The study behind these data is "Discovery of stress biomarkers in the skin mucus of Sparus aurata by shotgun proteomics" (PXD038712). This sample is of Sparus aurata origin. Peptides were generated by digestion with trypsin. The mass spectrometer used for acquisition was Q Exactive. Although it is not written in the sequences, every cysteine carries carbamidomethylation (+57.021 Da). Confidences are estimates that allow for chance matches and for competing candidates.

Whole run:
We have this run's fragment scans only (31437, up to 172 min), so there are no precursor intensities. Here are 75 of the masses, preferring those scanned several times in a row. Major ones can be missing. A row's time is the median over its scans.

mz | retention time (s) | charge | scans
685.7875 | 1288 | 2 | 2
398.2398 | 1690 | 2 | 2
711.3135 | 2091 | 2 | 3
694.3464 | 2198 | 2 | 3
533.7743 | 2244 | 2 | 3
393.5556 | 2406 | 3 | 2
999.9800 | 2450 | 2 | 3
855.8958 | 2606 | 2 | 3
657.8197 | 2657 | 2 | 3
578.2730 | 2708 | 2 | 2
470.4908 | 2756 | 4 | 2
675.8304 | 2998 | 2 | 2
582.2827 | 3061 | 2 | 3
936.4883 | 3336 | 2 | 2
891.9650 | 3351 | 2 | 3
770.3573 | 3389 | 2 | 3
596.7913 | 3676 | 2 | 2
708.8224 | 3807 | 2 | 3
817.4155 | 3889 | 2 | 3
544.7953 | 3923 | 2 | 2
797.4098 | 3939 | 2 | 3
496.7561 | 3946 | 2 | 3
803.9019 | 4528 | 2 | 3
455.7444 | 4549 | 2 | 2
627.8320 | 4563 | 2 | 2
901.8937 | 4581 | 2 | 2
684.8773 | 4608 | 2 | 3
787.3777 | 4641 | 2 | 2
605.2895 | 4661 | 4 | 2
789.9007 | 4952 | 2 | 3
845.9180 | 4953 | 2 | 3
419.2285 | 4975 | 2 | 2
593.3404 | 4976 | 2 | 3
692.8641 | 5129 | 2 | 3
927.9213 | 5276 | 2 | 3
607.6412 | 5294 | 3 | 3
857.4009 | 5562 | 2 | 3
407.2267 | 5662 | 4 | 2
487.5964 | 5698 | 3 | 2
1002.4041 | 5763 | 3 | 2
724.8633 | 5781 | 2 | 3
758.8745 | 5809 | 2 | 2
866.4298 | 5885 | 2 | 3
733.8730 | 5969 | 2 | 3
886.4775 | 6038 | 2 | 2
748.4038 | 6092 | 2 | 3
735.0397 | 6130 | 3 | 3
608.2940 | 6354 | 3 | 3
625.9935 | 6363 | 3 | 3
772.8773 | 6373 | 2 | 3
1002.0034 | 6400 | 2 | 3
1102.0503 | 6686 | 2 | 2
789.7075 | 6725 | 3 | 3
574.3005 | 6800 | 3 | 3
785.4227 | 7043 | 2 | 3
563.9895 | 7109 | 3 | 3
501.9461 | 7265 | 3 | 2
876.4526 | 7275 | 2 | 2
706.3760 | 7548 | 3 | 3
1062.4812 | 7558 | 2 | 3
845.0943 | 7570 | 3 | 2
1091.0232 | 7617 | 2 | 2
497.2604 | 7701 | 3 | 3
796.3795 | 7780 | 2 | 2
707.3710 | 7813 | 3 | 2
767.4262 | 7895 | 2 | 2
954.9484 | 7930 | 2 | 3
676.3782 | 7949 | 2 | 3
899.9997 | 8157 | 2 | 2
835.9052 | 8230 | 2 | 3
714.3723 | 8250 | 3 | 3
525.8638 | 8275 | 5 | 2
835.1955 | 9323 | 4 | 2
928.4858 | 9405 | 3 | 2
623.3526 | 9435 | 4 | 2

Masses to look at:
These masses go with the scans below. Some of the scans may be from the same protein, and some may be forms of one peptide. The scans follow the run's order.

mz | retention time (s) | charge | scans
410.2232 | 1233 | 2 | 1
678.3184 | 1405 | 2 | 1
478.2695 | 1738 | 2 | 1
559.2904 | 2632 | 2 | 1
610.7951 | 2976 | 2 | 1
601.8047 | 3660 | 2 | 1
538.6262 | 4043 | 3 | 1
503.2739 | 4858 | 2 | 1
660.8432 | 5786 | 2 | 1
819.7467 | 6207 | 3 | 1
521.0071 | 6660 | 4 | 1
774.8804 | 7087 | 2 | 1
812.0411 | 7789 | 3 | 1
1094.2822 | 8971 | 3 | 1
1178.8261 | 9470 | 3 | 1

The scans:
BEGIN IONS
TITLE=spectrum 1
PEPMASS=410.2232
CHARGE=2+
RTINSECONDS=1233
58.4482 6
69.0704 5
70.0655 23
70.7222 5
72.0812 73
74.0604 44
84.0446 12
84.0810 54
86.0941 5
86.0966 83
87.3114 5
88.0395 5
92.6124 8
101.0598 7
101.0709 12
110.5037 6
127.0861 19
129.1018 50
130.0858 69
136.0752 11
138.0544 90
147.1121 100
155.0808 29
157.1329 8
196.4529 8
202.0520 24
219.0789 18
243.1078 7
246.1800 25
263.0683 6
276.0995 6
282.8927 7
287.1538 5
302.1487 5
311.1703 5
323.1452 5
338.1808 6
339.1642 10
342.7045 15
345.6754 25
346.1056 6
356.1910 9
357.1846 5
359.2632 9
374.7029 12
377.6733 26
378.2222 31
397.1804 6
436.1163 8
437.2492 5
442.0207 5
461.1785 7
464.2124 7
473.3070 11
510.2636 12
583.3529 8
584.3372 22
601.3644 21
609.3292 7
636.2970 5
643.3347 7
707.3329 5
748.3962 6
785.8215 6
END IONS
Rank 1: AM(ox)QNLVK
Assignment confidence: very strong, 99%
Peak assignments: V immonium = 72.0812; Q-NH3 immonium = 84.0446; K-NH3 immonium = 84.0810; L/I immonium = 86.0966; Q immonium = 101.0709; y1-H2O = 129.1018; y1-NH3 = 130.0858; y1 = 147.1121; b2-CH4SO = 155.0808; b2 = 219.0789; y2 = 246.1800; y6-CH4SO²⁺ = 342.7045; internal QNL = 356.1910; y3 = 359.2632; y6²⁺ = 374.7029; precursor-CH4SO²⁺ = 378.2222; b4-CH4SO = 397.1804; b4 = 461.1785; y4 = 473.3070; b5-CH4SO = 510.2636; y5-NH3 = 584.3372; y5 = 601.3644; b6-CH4SO = 609.3292; y6 = 748.3962

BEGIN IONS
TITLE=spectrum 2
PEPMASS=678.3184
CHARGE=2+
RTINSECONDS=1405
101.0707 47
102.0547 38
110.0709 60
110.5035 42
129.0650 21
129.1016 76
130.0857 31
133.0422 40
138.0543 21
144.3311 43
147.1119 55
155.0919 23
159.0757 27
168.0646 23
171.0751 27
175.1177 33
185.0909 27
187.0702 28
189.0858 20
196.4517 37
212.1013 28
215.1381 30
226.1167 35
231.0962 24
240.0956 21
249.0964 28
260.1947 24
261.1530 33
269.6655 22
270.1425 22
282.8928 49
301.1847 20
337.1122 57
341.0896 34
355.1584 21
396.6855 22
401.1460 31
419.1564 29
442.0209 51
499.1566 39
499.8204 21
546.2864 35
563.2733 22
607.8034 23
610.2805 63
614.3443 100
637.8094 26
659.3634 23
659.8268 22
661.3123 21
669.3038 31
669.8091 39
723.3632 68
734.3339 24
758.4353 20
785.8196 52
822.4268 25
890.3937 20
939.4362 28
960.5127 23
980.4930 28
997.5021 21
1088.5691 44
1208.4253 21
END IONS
Rank 1: QSCSAVITTM(ox)NK
Assignment confidence: very strong, 99%
Peak assignments: a1 = 101.0707; y1-H2O = 129.1016; y1-NH3 = 130.0857; C(cam) immonium = 133.0422; y1 = 147.1119; y2 = 261.1530; y5-CH4SO = 546.2864; y5 = 610.2805; y6-CH4SO = 659.3634; precursor-H2O²⁺ = 669.3038; precursor-NH3²⁺ = 669.8091; y6 = 723.3632; y7-CH4SO = 758.4353; y7 = 822.4268; y9 = 980.4930

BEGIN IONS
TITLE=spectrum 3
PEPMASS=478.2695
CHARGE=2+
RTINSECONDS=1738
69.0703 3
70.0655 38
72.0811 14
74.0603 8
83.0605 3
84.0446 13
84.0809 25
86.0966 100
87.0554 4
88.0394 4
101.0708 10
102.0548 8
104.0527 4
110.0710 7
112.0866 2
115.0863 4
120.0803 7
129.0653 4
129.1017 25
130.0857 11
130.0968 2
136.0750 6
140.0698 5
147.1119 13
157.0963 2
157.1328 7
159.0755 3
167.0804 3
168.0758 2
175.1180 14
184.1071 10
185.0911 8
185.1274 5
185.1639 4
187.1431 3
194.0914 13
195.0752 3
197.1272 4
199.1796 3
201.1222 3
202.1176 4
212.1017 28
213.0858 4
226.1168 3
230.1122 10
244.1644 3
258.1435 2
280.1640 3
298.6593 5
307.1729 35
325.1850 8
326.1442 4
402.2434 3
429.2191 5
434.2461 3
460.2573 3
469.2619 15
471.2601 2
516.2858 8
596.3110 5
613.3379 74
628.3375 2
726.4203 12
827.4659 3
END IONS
Rank 1: QTIPNNIR
Assignment confidence: very strong, 99%
Peak assignments: P immonium = 70.0655; T immonium = 74.0603; Q-NH3 immonium = 84.0446; L/I immonium = 86.0966; N immonium = 87.0554; a1 = 101.0708; R-NH3 immonium = 112.0866; y1 = 175.1180; a2 = 202.1176; b2-H2O = 212.1017; b2-NH3 = 213.0858; b2 = 230.1122; y5-NH3²⁺ = 298.6593; y5²⁺ = 307.1729; b3-H2O = 325.1850; internal PNN = 326.1442; y3 = 402.2434; precursor-H2O²⁺ = 469.2619; y4 = 516.2858; y5-NH3 = 596.3110; y5 = 613.3379; y6 = 726.4203; y7 = 827.4659

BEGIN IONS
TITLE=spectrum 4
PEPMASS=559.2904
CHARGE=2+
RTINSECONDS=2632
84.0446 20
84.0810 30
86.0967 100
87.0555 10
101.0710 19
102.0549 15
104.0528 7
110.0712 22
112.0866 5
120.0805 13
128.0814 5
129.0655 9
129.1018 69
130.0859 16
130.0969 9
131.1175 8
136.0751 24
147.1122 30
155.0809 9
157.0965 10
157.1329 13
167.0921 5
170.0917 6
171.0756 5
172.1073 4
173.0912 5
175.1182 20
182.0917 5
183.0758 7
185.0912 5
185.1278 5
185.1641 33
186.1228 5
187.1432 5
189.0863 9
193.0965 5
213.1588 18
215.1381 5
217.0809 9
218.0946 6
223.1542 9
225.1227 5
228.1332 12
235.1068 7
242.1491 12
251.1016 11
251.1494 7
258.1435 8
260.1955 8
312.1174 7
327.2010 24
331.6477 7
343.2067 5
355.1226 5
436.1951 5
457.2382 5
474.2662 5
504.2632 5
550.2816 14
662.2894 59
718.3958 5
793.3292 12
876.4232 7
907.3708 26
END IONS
Rank 1: QAEATIDELK
Assignment confidence: strong, 90%
Peak assignments: E-H2O immonium = 84.0446; K-NH3 immonium = 84.0810; L/I immonium = 86.0967; a1 = 101.0710; E immonium = 102.0549; y1-H2O = 129.1018; y1-NH3 = 130.0859; y1 = 147.1122; a2 = 172.1073; b2-H2O = 182.0917; b2-NH3 = 183.0758; y2 = 260.1955; b3-NH3 = 312.1174; y4 = 504.2632; precursor-H2O²⁺ = 550.2816; y6 = 718.3958
Likely also present: VLNMPETCR (2+), giving y1 = 175.1182; b2 = 213.1588; b3 = 327.2010; y3 = 436.1951; y5 = 662.2894; y6 = 793.3292; y7 = 907.3708

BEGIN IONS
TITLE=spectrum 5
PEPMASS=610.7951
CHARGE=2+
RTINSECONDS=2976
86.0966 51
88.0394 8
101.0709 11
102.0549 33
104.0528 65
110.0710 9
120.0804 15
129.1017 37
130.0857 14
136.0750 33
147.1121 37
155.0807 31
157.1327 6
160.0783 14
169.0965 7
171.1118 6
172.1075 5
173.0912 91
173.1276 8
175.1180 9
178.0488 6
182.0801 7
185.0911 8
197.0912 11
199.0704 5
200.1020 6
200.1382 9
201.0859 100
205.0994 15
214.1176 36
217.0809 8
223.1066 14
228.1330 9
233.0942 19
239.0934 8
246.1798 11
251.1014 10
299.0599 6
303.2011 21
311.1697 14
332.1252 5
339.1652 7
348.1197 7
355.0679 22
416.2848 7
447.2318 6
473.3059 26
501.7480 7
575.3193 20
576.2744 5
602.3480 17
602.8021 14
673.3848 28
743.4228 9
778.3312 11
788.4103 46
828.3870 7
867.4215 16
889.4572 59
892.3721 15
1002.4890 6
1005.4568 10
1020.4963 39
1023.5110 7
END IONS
Rank 1: AEMTDAEGLGVK
Assignment confidence: very strong, 99%
Peak assignments: L/I immonium = 86.0966; D immonium = 88.0394; E immonium = 102.0549; M immonium = 104.0528; y1-H2O = 129.1017; y1-NH3 = 130.0857; y1 = 147.1121; internal GL = 171.1118; a2 = 173.0912; internal TD-H2O = 199.0704; b2 = 201.0859; internal MT-CO = 205.0994; internal TD = 217.0809; internal GLG = 228.1330; internal MT = 233.0942; y2 = 246.1798; y3 = 303.2011; b3 = 332.1252; internal MTD = 348.1197; y4 = 416.2848; y5 = 473.3059; y10-H2O²⁺ = 501.7480; y6 = 602.3480; y7 = 673.3848; y8 = 788.4103; y9 = 889.4572; y10-H2O = 1002.4890; y10 = 1020.4963

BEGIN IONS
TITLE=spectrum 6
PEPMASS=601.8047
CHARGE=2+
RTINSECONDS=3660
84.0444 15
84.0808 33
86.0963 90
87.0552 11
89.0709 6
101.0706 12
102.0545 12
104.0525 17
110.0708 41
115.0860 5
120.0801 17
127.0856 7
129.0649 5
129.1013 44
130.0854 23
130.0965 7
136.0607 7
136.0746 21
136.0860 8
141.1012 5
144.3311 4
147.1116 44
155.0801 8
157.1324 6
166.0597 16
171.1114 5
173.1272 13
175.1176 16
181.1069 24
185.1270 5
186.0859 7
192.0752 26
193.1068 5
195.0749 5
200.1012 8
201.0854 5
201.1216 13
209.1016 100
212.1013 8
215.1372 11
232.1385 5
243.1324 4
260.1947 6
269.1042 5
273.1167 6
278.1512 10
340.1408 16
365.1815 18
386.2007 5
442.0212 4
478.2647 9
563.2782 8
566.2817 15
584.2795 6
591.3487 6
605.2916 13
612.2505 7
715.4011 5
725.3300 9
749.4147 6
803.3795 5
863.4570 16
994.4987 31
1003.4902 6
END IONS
Rank 1: AHMNSALLSMK
Assignment confidence: very strong, 99%
Peak assignments: K-NH3 immonium = 84.0808; L/I immonium = 86.0963; N immonium = 87.0552; M immonium = 104.0525; H immonium = 110.0708; y1-H2O = 129.1013; y1-NH3 = 130.0854; y1 = 147.1116; internal AL-CO = 157.1324; internal LS-CO = 173.1272; a2 = 181.1069; internal AL = 185.1270; internal LS = 201.1216; b2 = 209.1016; internal HM = 269.1042; internal NSA = 273.1167; y2 = 278.1512; b3 = 340.1408; y3 = 365.1815; internal NSAL = 386.2007; y4 = 478.2647; y10²⁺ = 566.2817; y5 = 591.3487; b6 = 612.2505; b7 = 725.3300; y7 = 749.4147; y8 = 863.4570; y9 = 994.4987

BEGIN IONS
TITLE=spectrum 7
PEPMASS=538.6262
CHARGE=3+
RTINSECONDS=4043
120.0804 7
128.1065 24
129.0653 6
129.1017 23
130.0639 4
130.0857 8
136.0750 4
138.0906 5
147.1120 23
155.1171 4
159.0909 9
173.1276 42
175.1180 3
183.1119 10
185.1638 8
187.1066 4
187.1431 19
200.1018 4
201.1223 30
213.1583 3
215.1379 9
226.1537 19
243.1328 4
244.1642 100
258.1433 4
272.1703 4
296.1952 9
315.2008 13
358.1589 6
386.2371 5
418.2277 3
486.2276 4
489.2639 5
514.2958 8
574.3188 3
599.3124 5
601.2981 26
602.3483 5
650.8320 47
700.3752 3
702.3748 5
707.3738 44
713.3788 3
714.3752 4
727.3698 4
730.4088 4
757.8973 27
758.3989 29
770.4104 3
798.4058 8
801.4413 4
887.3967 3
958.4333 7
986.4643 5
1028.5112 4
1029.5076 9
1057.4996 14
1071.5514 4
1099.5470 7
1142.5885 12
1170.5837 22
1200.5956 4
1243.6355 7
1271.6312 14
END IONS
Rank 1: VTIVSREEWGAAAPK
Assignment confidence: very strong, 99%
Peak assignments: internal GA = 129.0653; y1-H2O = 129.1017; y1-NH3 = 130.0857; y1 = 147.1120; W immonium = 159.0909; a2 = 173.1276; b2-H2O = 183.1119; internal IV-CO = 185.1638; internal VS = 187.1066; internal TI-CO = 187.1431; internal GAA = 200.1018; b2 = 201.1223; internal IV = 213.1583; internal TI = 215.1379; y2-H2O = 226.1537; y2 = 244.1642; b3-H2O = 296.1952; y3 = 315.2008; y4 = 386.2371; y6 = 514.2958; y11²⁺ = 601.2981; y12²⁺ = 650.8320; y7 = 700.3752; y13²⁺ = 707.3738; y14²⁺ = 757.8973; y14²⁺ iso1 = 758.3989

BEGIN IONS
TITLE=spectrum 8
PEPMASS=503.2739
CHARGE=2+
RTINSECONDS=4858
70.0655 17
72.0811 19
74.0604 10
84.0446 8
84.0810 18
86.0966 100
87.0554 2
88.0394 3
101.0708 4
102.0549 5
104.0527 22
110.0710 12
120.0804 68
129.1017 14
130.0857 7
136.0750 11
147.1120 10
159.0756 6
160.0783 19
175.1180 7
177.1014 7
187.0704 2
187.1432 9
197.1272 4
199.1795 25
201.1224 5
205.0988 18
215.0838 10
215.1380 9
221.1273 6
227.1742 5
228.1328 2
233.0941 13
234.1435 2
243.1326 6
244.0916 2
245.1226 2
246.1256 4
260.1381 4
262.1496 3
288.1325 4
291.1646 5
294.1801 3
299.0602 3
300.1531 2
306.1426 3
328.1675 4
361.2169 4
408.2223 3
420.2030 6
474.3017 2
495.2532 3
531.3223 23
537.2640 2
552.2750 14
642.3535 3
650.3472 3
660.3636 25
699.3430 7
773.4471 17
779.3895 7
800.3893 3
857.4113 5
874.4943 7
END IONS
Rank 1: MTIEGLVSR
Assignment confidence: very strong, 99%
Peak assignments: V immonium = 72.0811; T immonium = 74.0604; E-H2O immonium = 84.0446; L/I immonium = 86.0966; E immonium = 102.0549; M immonium = 104.0527; internal EG-CO = 159.0756; y1 = 175.1180; internal EG = 187.0704; internal TI-CO = 187.1432; internal TI-H2O = 197.1272; a2 = 205.0988; b2-H2O = 215.0838; internal TI = 215.1380; b2 = 233.0941; internal IE = 243.1326; y2-NH3 = 245.1226; y2 = 262.1496; internal IEG = 300.1531; b3-H2O = 328.1675; y3 = 361.2169; y4 = 474.3017; y5 = 531.3223; y6-H2O = 642.3535; y6 = 660.3636; y7 = 773.4471; y8 = 874.4943
Likely also present: FGTFGGFGSK (2+), giving y1 = 147.1120; y2 = 234.1435; y3 = 291.1646; b3 = 306.1426; y5 = 495.2532; y6 = 552.2750; y7 = 699.3430; y8 = 800.3893; y9 = 857.4113

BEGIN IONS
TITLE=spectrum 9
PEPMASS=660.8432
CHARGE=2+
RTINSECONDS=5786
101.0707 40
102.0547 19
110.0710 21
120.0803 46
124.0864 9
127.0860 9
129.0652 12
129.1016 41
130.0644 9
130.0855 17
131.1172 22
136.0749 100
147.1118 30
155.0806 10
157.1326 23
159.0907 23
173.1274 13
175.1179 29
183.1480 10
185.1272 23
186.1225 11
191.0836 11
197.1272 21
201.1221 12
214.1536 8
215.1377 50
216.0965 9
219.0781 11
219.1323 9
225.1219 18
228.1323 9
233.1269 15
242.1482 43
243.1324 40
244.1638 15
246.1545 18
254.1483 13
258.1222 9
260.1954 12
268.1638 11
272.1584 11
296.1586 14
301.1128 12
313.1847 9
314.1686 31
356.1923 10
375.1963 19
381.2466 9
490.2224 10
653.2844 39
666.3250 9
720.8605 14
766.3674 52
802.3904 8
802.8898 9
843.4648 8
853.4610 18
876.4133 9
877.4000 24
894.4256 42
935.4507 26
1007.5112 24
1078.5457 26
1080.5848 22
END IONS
Rank 1: ELALQIYDEAR
Assignment confidence: very strong, 99%
Peak assignments: Q immonium = 101.0707; a1 = 102.0547; Y immonium = 136.0749; internal LA-CO = 157.1326; y1 = 175.1179; internal LA = 185.1272; internal LQ-CO = 214.1536; a2 = 215.1377; b2-H2O = 225.1219; internal LQ = 242.1482; b2 = 243.1324; y2 = 246.1545; b3-H2O = 296.1586; internal ALQ = 313.1847; b3 = 314.1686; y3 = 375.1963; y4 = 490.2224; y5 = 653.2844; y6 = 766.3674; y7-H2O = 876.4133; y7-NH3 = 877.4000; y7 = 894.4256; y8 = 1007.5112; y9 = 1078.5457

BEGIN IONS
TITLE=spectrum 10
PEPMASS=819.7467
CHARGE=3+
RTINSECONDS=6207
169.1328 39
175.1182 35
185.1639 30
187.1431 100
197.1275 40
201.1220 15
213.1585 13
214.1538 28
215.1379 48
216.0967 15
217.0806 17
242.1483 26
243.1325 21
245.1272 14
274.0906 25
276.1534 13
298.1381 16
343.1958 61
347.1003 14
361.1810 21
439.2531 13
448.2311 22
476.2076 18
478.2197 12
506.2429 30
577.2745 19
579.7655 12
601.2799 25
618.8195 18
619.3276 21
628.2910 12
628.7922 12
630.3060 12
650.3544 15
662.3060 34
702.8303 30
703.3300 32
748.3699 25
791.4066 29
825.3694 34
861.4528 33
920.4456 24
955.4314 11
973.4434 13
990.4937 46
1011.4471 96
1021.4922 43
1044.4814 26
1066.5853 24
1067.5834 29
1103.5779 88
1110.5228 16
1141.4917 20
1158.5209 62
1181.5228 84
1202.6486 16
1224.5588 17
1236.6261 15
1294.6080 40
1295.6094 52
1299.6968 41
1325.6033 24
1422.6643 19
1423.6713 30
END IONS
Rank 1: KVEDEPSTSANPVLELELTEEK
Assignment confidence: very strong, 99%
Peak assignments: y2 = 276.1534; internal PVLE = 439.2531; b9-H2O²⁺ = 478.2197; y4 = 506.2429; b11²⁺ = 579.7655; b5 = 601.2799; y5 = 619.3276; b12²⁺ = 628.2910; b12²⁺ iso1 = 628.7922; y11²⁺ = 650.3544; y6 = 748.3699; y7 = 861.4528; b9-H2O = 955.4314; b9 = 973.4434; y8 = 990.4937; b10 = 1044.4814; y9 = 1103.5779; b11-NH3 = 1141.4917; b11 = 1158.5209; y10 = 1202.6486; y11 = 1299.6968
Likely also present: TIQICTETLECLR (2+), giving y1 = 175.1182; b2 = 215.1379; b3 = 343.1958; y3 = 448.2311; y4 = 577.2745; y6 = 791.4066; y7 = 920.4456; y8 = 1021.4922; y9 = 1181.5228; y10 = 1294.6080; y11 = 1422.6643

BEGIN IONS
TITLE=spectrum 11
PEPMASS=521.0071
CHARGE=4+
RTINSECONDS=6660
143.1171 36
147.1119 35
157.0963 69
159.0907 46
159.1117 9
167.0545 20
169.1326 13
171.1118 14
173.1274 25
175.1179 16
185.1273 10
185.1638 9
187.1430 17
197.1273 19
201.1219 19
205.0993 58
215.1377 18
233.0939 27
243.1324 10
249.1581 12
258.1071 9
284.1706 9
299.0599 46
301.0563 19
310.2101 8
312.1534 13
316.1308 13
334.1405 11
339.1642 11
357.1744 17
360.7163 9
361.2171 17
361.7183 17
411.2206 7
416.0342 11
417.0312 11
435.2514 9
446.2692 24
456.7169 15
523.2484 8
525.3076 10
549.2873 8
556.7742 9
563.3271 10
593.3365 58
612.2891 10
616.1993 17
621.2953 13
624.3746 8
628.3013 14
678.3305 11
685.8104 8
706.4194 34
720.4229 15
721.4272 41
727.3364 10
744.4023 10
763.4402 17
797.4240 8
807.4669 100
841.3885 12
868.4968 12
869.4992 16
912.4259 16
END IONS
Rank 1: QEVPSWLESLAYEHQHK
Assignment confidence: very strong, 99%
Peak assignments: y1 = 147.1119; W immonium = 159.0907; b2 = 258.1071; y2 = 284.1706; b3-H2O = 339.1642; b3 = 357.1744; y7²⁺ = 456.7169; b5-H2O = 523.2484; y4 = 549.2873; y9²⁺ = 556.7742; y10-H2O²⁺ = 612.2891; y10²⁺ = 621.2953; y5 = 678.3305; b6 = 727.3364; y6 = 841.3885; y7 = 912.4259

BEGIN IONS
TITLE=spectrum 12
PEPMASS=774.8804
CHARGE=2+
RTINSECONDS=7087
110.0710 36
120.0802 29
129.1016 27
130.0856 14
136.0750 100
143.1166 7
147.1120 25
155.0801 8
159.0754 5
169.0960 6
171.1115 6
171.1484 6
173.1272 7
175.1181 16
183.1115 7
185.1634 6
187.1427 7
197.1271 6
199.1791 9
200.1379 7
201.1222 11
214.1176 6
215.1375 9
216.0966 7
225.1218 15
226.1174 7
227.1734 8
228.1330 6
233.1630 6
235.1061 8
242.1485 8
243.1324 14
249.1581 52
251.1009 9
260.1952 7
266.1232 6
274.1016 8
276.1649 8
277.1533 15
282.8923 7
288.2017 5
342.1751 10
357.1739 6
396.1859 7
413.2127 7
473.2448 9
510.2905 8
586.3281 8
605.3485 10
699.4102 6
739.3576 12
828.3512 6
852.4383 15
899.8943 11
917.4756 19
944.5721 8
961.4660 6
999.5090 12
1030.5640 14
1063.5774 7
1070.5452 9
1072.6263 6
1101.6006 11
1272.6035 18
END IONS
Rank 1: LYSDAFLNDSYLK
Assignment confidence: very strong, 99%
Peak assignments: F immonium = 120.0802; y1-H2O = 129.1016; y1-NH3 = 130.0856; Y immonium = 136.0750; y1 = 147.1120; internal LN-CO = 200.1379; internal LN = 228.1330; a2 = 249.1581; internal YS = 251.1009; y2 = 260.1952; internal SDA = 274.1016; b2 = 277.1533; y4 = 510.2905; y6 = 739.3576; y7 = 852.4383; y8 = 999.5090; y9 = 1070.5452; y11 = 1272.6035

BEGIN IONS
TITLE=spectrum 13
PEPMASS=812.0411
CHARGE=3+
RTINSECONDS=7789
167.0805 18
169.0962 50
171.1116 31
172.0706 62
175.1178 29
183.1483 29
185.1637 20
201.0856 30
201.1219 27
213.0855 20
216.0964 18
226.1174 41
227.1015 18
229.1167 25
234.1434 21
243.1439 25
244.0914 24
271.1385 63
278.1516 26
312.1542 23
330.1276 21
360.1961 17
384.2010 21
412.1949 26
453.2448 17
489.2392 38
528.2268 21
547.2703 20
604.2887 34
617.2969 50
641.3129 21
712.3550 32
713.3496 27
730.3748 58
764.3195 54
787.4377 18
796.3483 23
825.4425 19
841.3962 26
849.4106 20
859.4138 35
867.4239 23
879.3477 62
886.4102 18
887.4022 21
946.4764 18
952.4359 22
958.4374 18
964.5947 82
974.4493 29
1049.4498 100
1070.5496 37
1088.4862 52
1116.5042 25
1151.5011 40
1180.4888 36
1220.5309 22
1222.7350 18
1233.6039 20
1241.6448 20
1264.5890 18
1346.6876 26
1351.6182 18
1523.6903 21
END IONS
Rank 1: ETVTDLEAINEMNDELQENAR
Assignment confidence: strong, 90%
Peak assignments: y1 = 175.1178; b2-H2O = 213.0855; b3-H2O = 312.1542; y3 = 360.1961; y4 = 489.2392; b5-H2O = 528.2268; y5 = 617.2969; b6-H2O = 641.3129; y6-NH3 = 713.3496; y6 = 730.3748; b8-H2O = 841.3962; y8 = 974.4493; y9 = 1088.4862

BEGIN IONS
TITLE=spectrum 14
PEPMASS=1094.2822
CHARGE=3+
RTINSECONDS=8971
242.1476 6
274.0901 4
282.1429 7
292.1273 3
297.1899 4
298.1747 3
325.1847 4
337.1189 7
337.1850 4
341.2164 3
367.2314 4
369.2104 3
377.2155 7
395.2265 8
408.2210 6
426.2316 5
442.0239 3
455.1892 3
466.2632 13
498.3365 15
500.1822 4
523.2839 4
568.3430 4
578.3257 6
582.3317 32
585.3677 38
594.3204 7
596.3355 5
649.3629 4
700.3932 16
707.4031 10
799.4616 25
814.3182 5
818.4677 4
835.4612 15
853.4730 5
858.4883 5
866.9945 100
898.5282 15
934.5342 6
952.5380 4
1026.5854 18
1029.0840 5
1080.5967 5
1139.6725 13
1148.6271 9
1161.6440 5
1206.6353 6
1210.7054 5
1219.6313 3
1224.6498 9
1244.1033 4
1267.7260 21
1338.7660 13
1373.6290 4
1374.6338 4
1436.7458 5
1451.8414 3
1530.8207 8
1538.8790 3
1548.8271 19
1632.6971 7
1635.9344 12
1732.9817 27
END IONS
Rank 1: GPTVAGIASVVQGSPGGLPPSLAGALQVVDSPLLR
Assignment confidence: very strong, 99%
Peak assignments: internal LQ = 242.1476; internal PPS = 282.1429; internal PTV = 298.1747; internal PGGL = 325.1847; b4-H2O = 337.1850; internal LQV = 341.2164; internal PTVA = 369.2104; internal LPPS = 395.2265; b5-H2O = 408.2210; b5 = 426.2316; internal PPSLA = 466.2632; y4 = 498.3365; internal PPSLAG = 523.2839; y5-NH3 = 568.3430; b7-H2O = 578.3257; y5 = 585.3677; b7 = 596.3355; b8-H2O = 649.3629; y6 = 700.3932; y7 = 799.4616; y16²⁺ = 818.4677; b10-H2O = 835.4612; b10 = 853.4730; y17-NH3²⁺ = 858.4883; y17²⁺ = 866.9945; y8 = 898.5282; b11-H2O = 934.5342; b11 = 952.5380; y9 = 1026.5854; y21²⁺ = 1029.0840; b12 = 1080.5967; y10 = 1139.6725; b14-H2O = 1206.6353; y11 = 1210.7054; b14 = 1224.6498; y12 = 1267.7260; y13 = 1338.7660; y14 = 1451.8414; b18-H2O = 1530.8207; y15 = 1538.8790; b18 = 1548.8271; y16 = 1635.9344; y17 = 1732.9817

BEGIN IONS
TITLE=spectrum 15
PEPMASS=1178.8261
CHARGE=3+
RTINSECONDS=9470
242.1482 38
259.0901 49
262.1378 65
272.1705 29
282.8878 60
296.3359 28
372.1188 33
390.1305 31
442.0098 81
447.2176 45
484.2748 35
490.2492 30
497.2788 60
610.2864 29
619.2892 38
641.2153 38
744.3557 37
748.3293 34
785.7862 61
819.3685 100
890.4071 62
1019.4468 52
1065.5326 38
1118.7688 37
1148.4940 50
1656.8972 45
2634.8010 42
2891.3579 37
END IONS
Rank 1: AGIIEEMLEDTFESMEDGEEMEEAAEEEVDK
Assignment confidence: strong, 90%
Peak assignments: b3 = 242.1482; internal EE = 259.0901; y2 = 262.1378; internal EEM-H2O = 372.1188; internal EEM = 390.1305; b5 = 484.2748; y4 = 490.2492; y5 = 619.2892; b7 = 744.3557; y6 = 748.3293; y7 = 819.3685; y8 = 890.4071; y9 = 1019.4468; y10 = 1148.4940

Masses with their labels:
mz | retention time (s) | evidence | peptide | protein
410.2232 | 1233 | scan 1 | AM(ox)QNLVK | CHMP3
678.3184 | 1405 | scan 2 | QSCSAVITTM(ox)NK | DCTN1
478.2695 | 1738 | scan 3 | QTIPNNIR | WASF2
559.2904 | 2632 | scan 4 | QAEATIDELK | DCTN1
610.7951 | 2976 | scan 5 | AEMTDAEGLGVK | DCTN1
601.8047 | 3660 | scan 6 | AHMNSALLSMK | CHMP3
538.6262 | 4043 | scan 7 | VTIVSREEWGAAAPK | pglyrp5
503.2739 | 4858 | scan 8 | MTIEGLVSR | DCTN1
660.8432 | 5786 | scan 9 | ELALQIYDEAR | RNA helicase (A0A671UZI2)
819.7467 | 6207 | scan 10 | KVEDEPSTSANPVLELELTEEK | PRPF18
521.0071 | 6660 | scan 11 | QEVPSWLESLAYEHQHK | RNA helicase (A0A671UZI2)
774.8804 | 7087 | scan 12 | LYSDAFLNDSYLK | STAG2
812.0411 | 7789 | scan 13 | ETVTDLEAINEMNDELQENAR | DCTN1
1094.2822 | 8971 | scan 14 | GPTVAGIASVVQGSPGGLPPSLAGALQVVDSPLLR | DCTN1
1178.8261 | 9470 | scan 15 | AGIIEEMLEDTFESMEDGEEMEEAAEEEVDK | CHMP3

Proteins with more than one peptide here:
- Scans 1, 6 and 15: 3 peptides of Charged multivesicular body protein 3 (CHMP3, A0A671WB25). These scans cover residues 82-92, 113-119 and 137-167 of its 220 residues.
- Scans 2, 4, 5, 8, 13 and 14: 6 peptides of Dynactin subunit 1 (DCTN1, A0A671VPS1). These scans cover residues 407-416, 448-468, 880-891, 922-933 and 1032-1075 of its 1261 residues.
- Scans 9 and 11: 2 peptides of RNA helicase (LOC115577141, A0A671UZI2). These scans cover residues 342-352 and 647-663 of its 739 residues.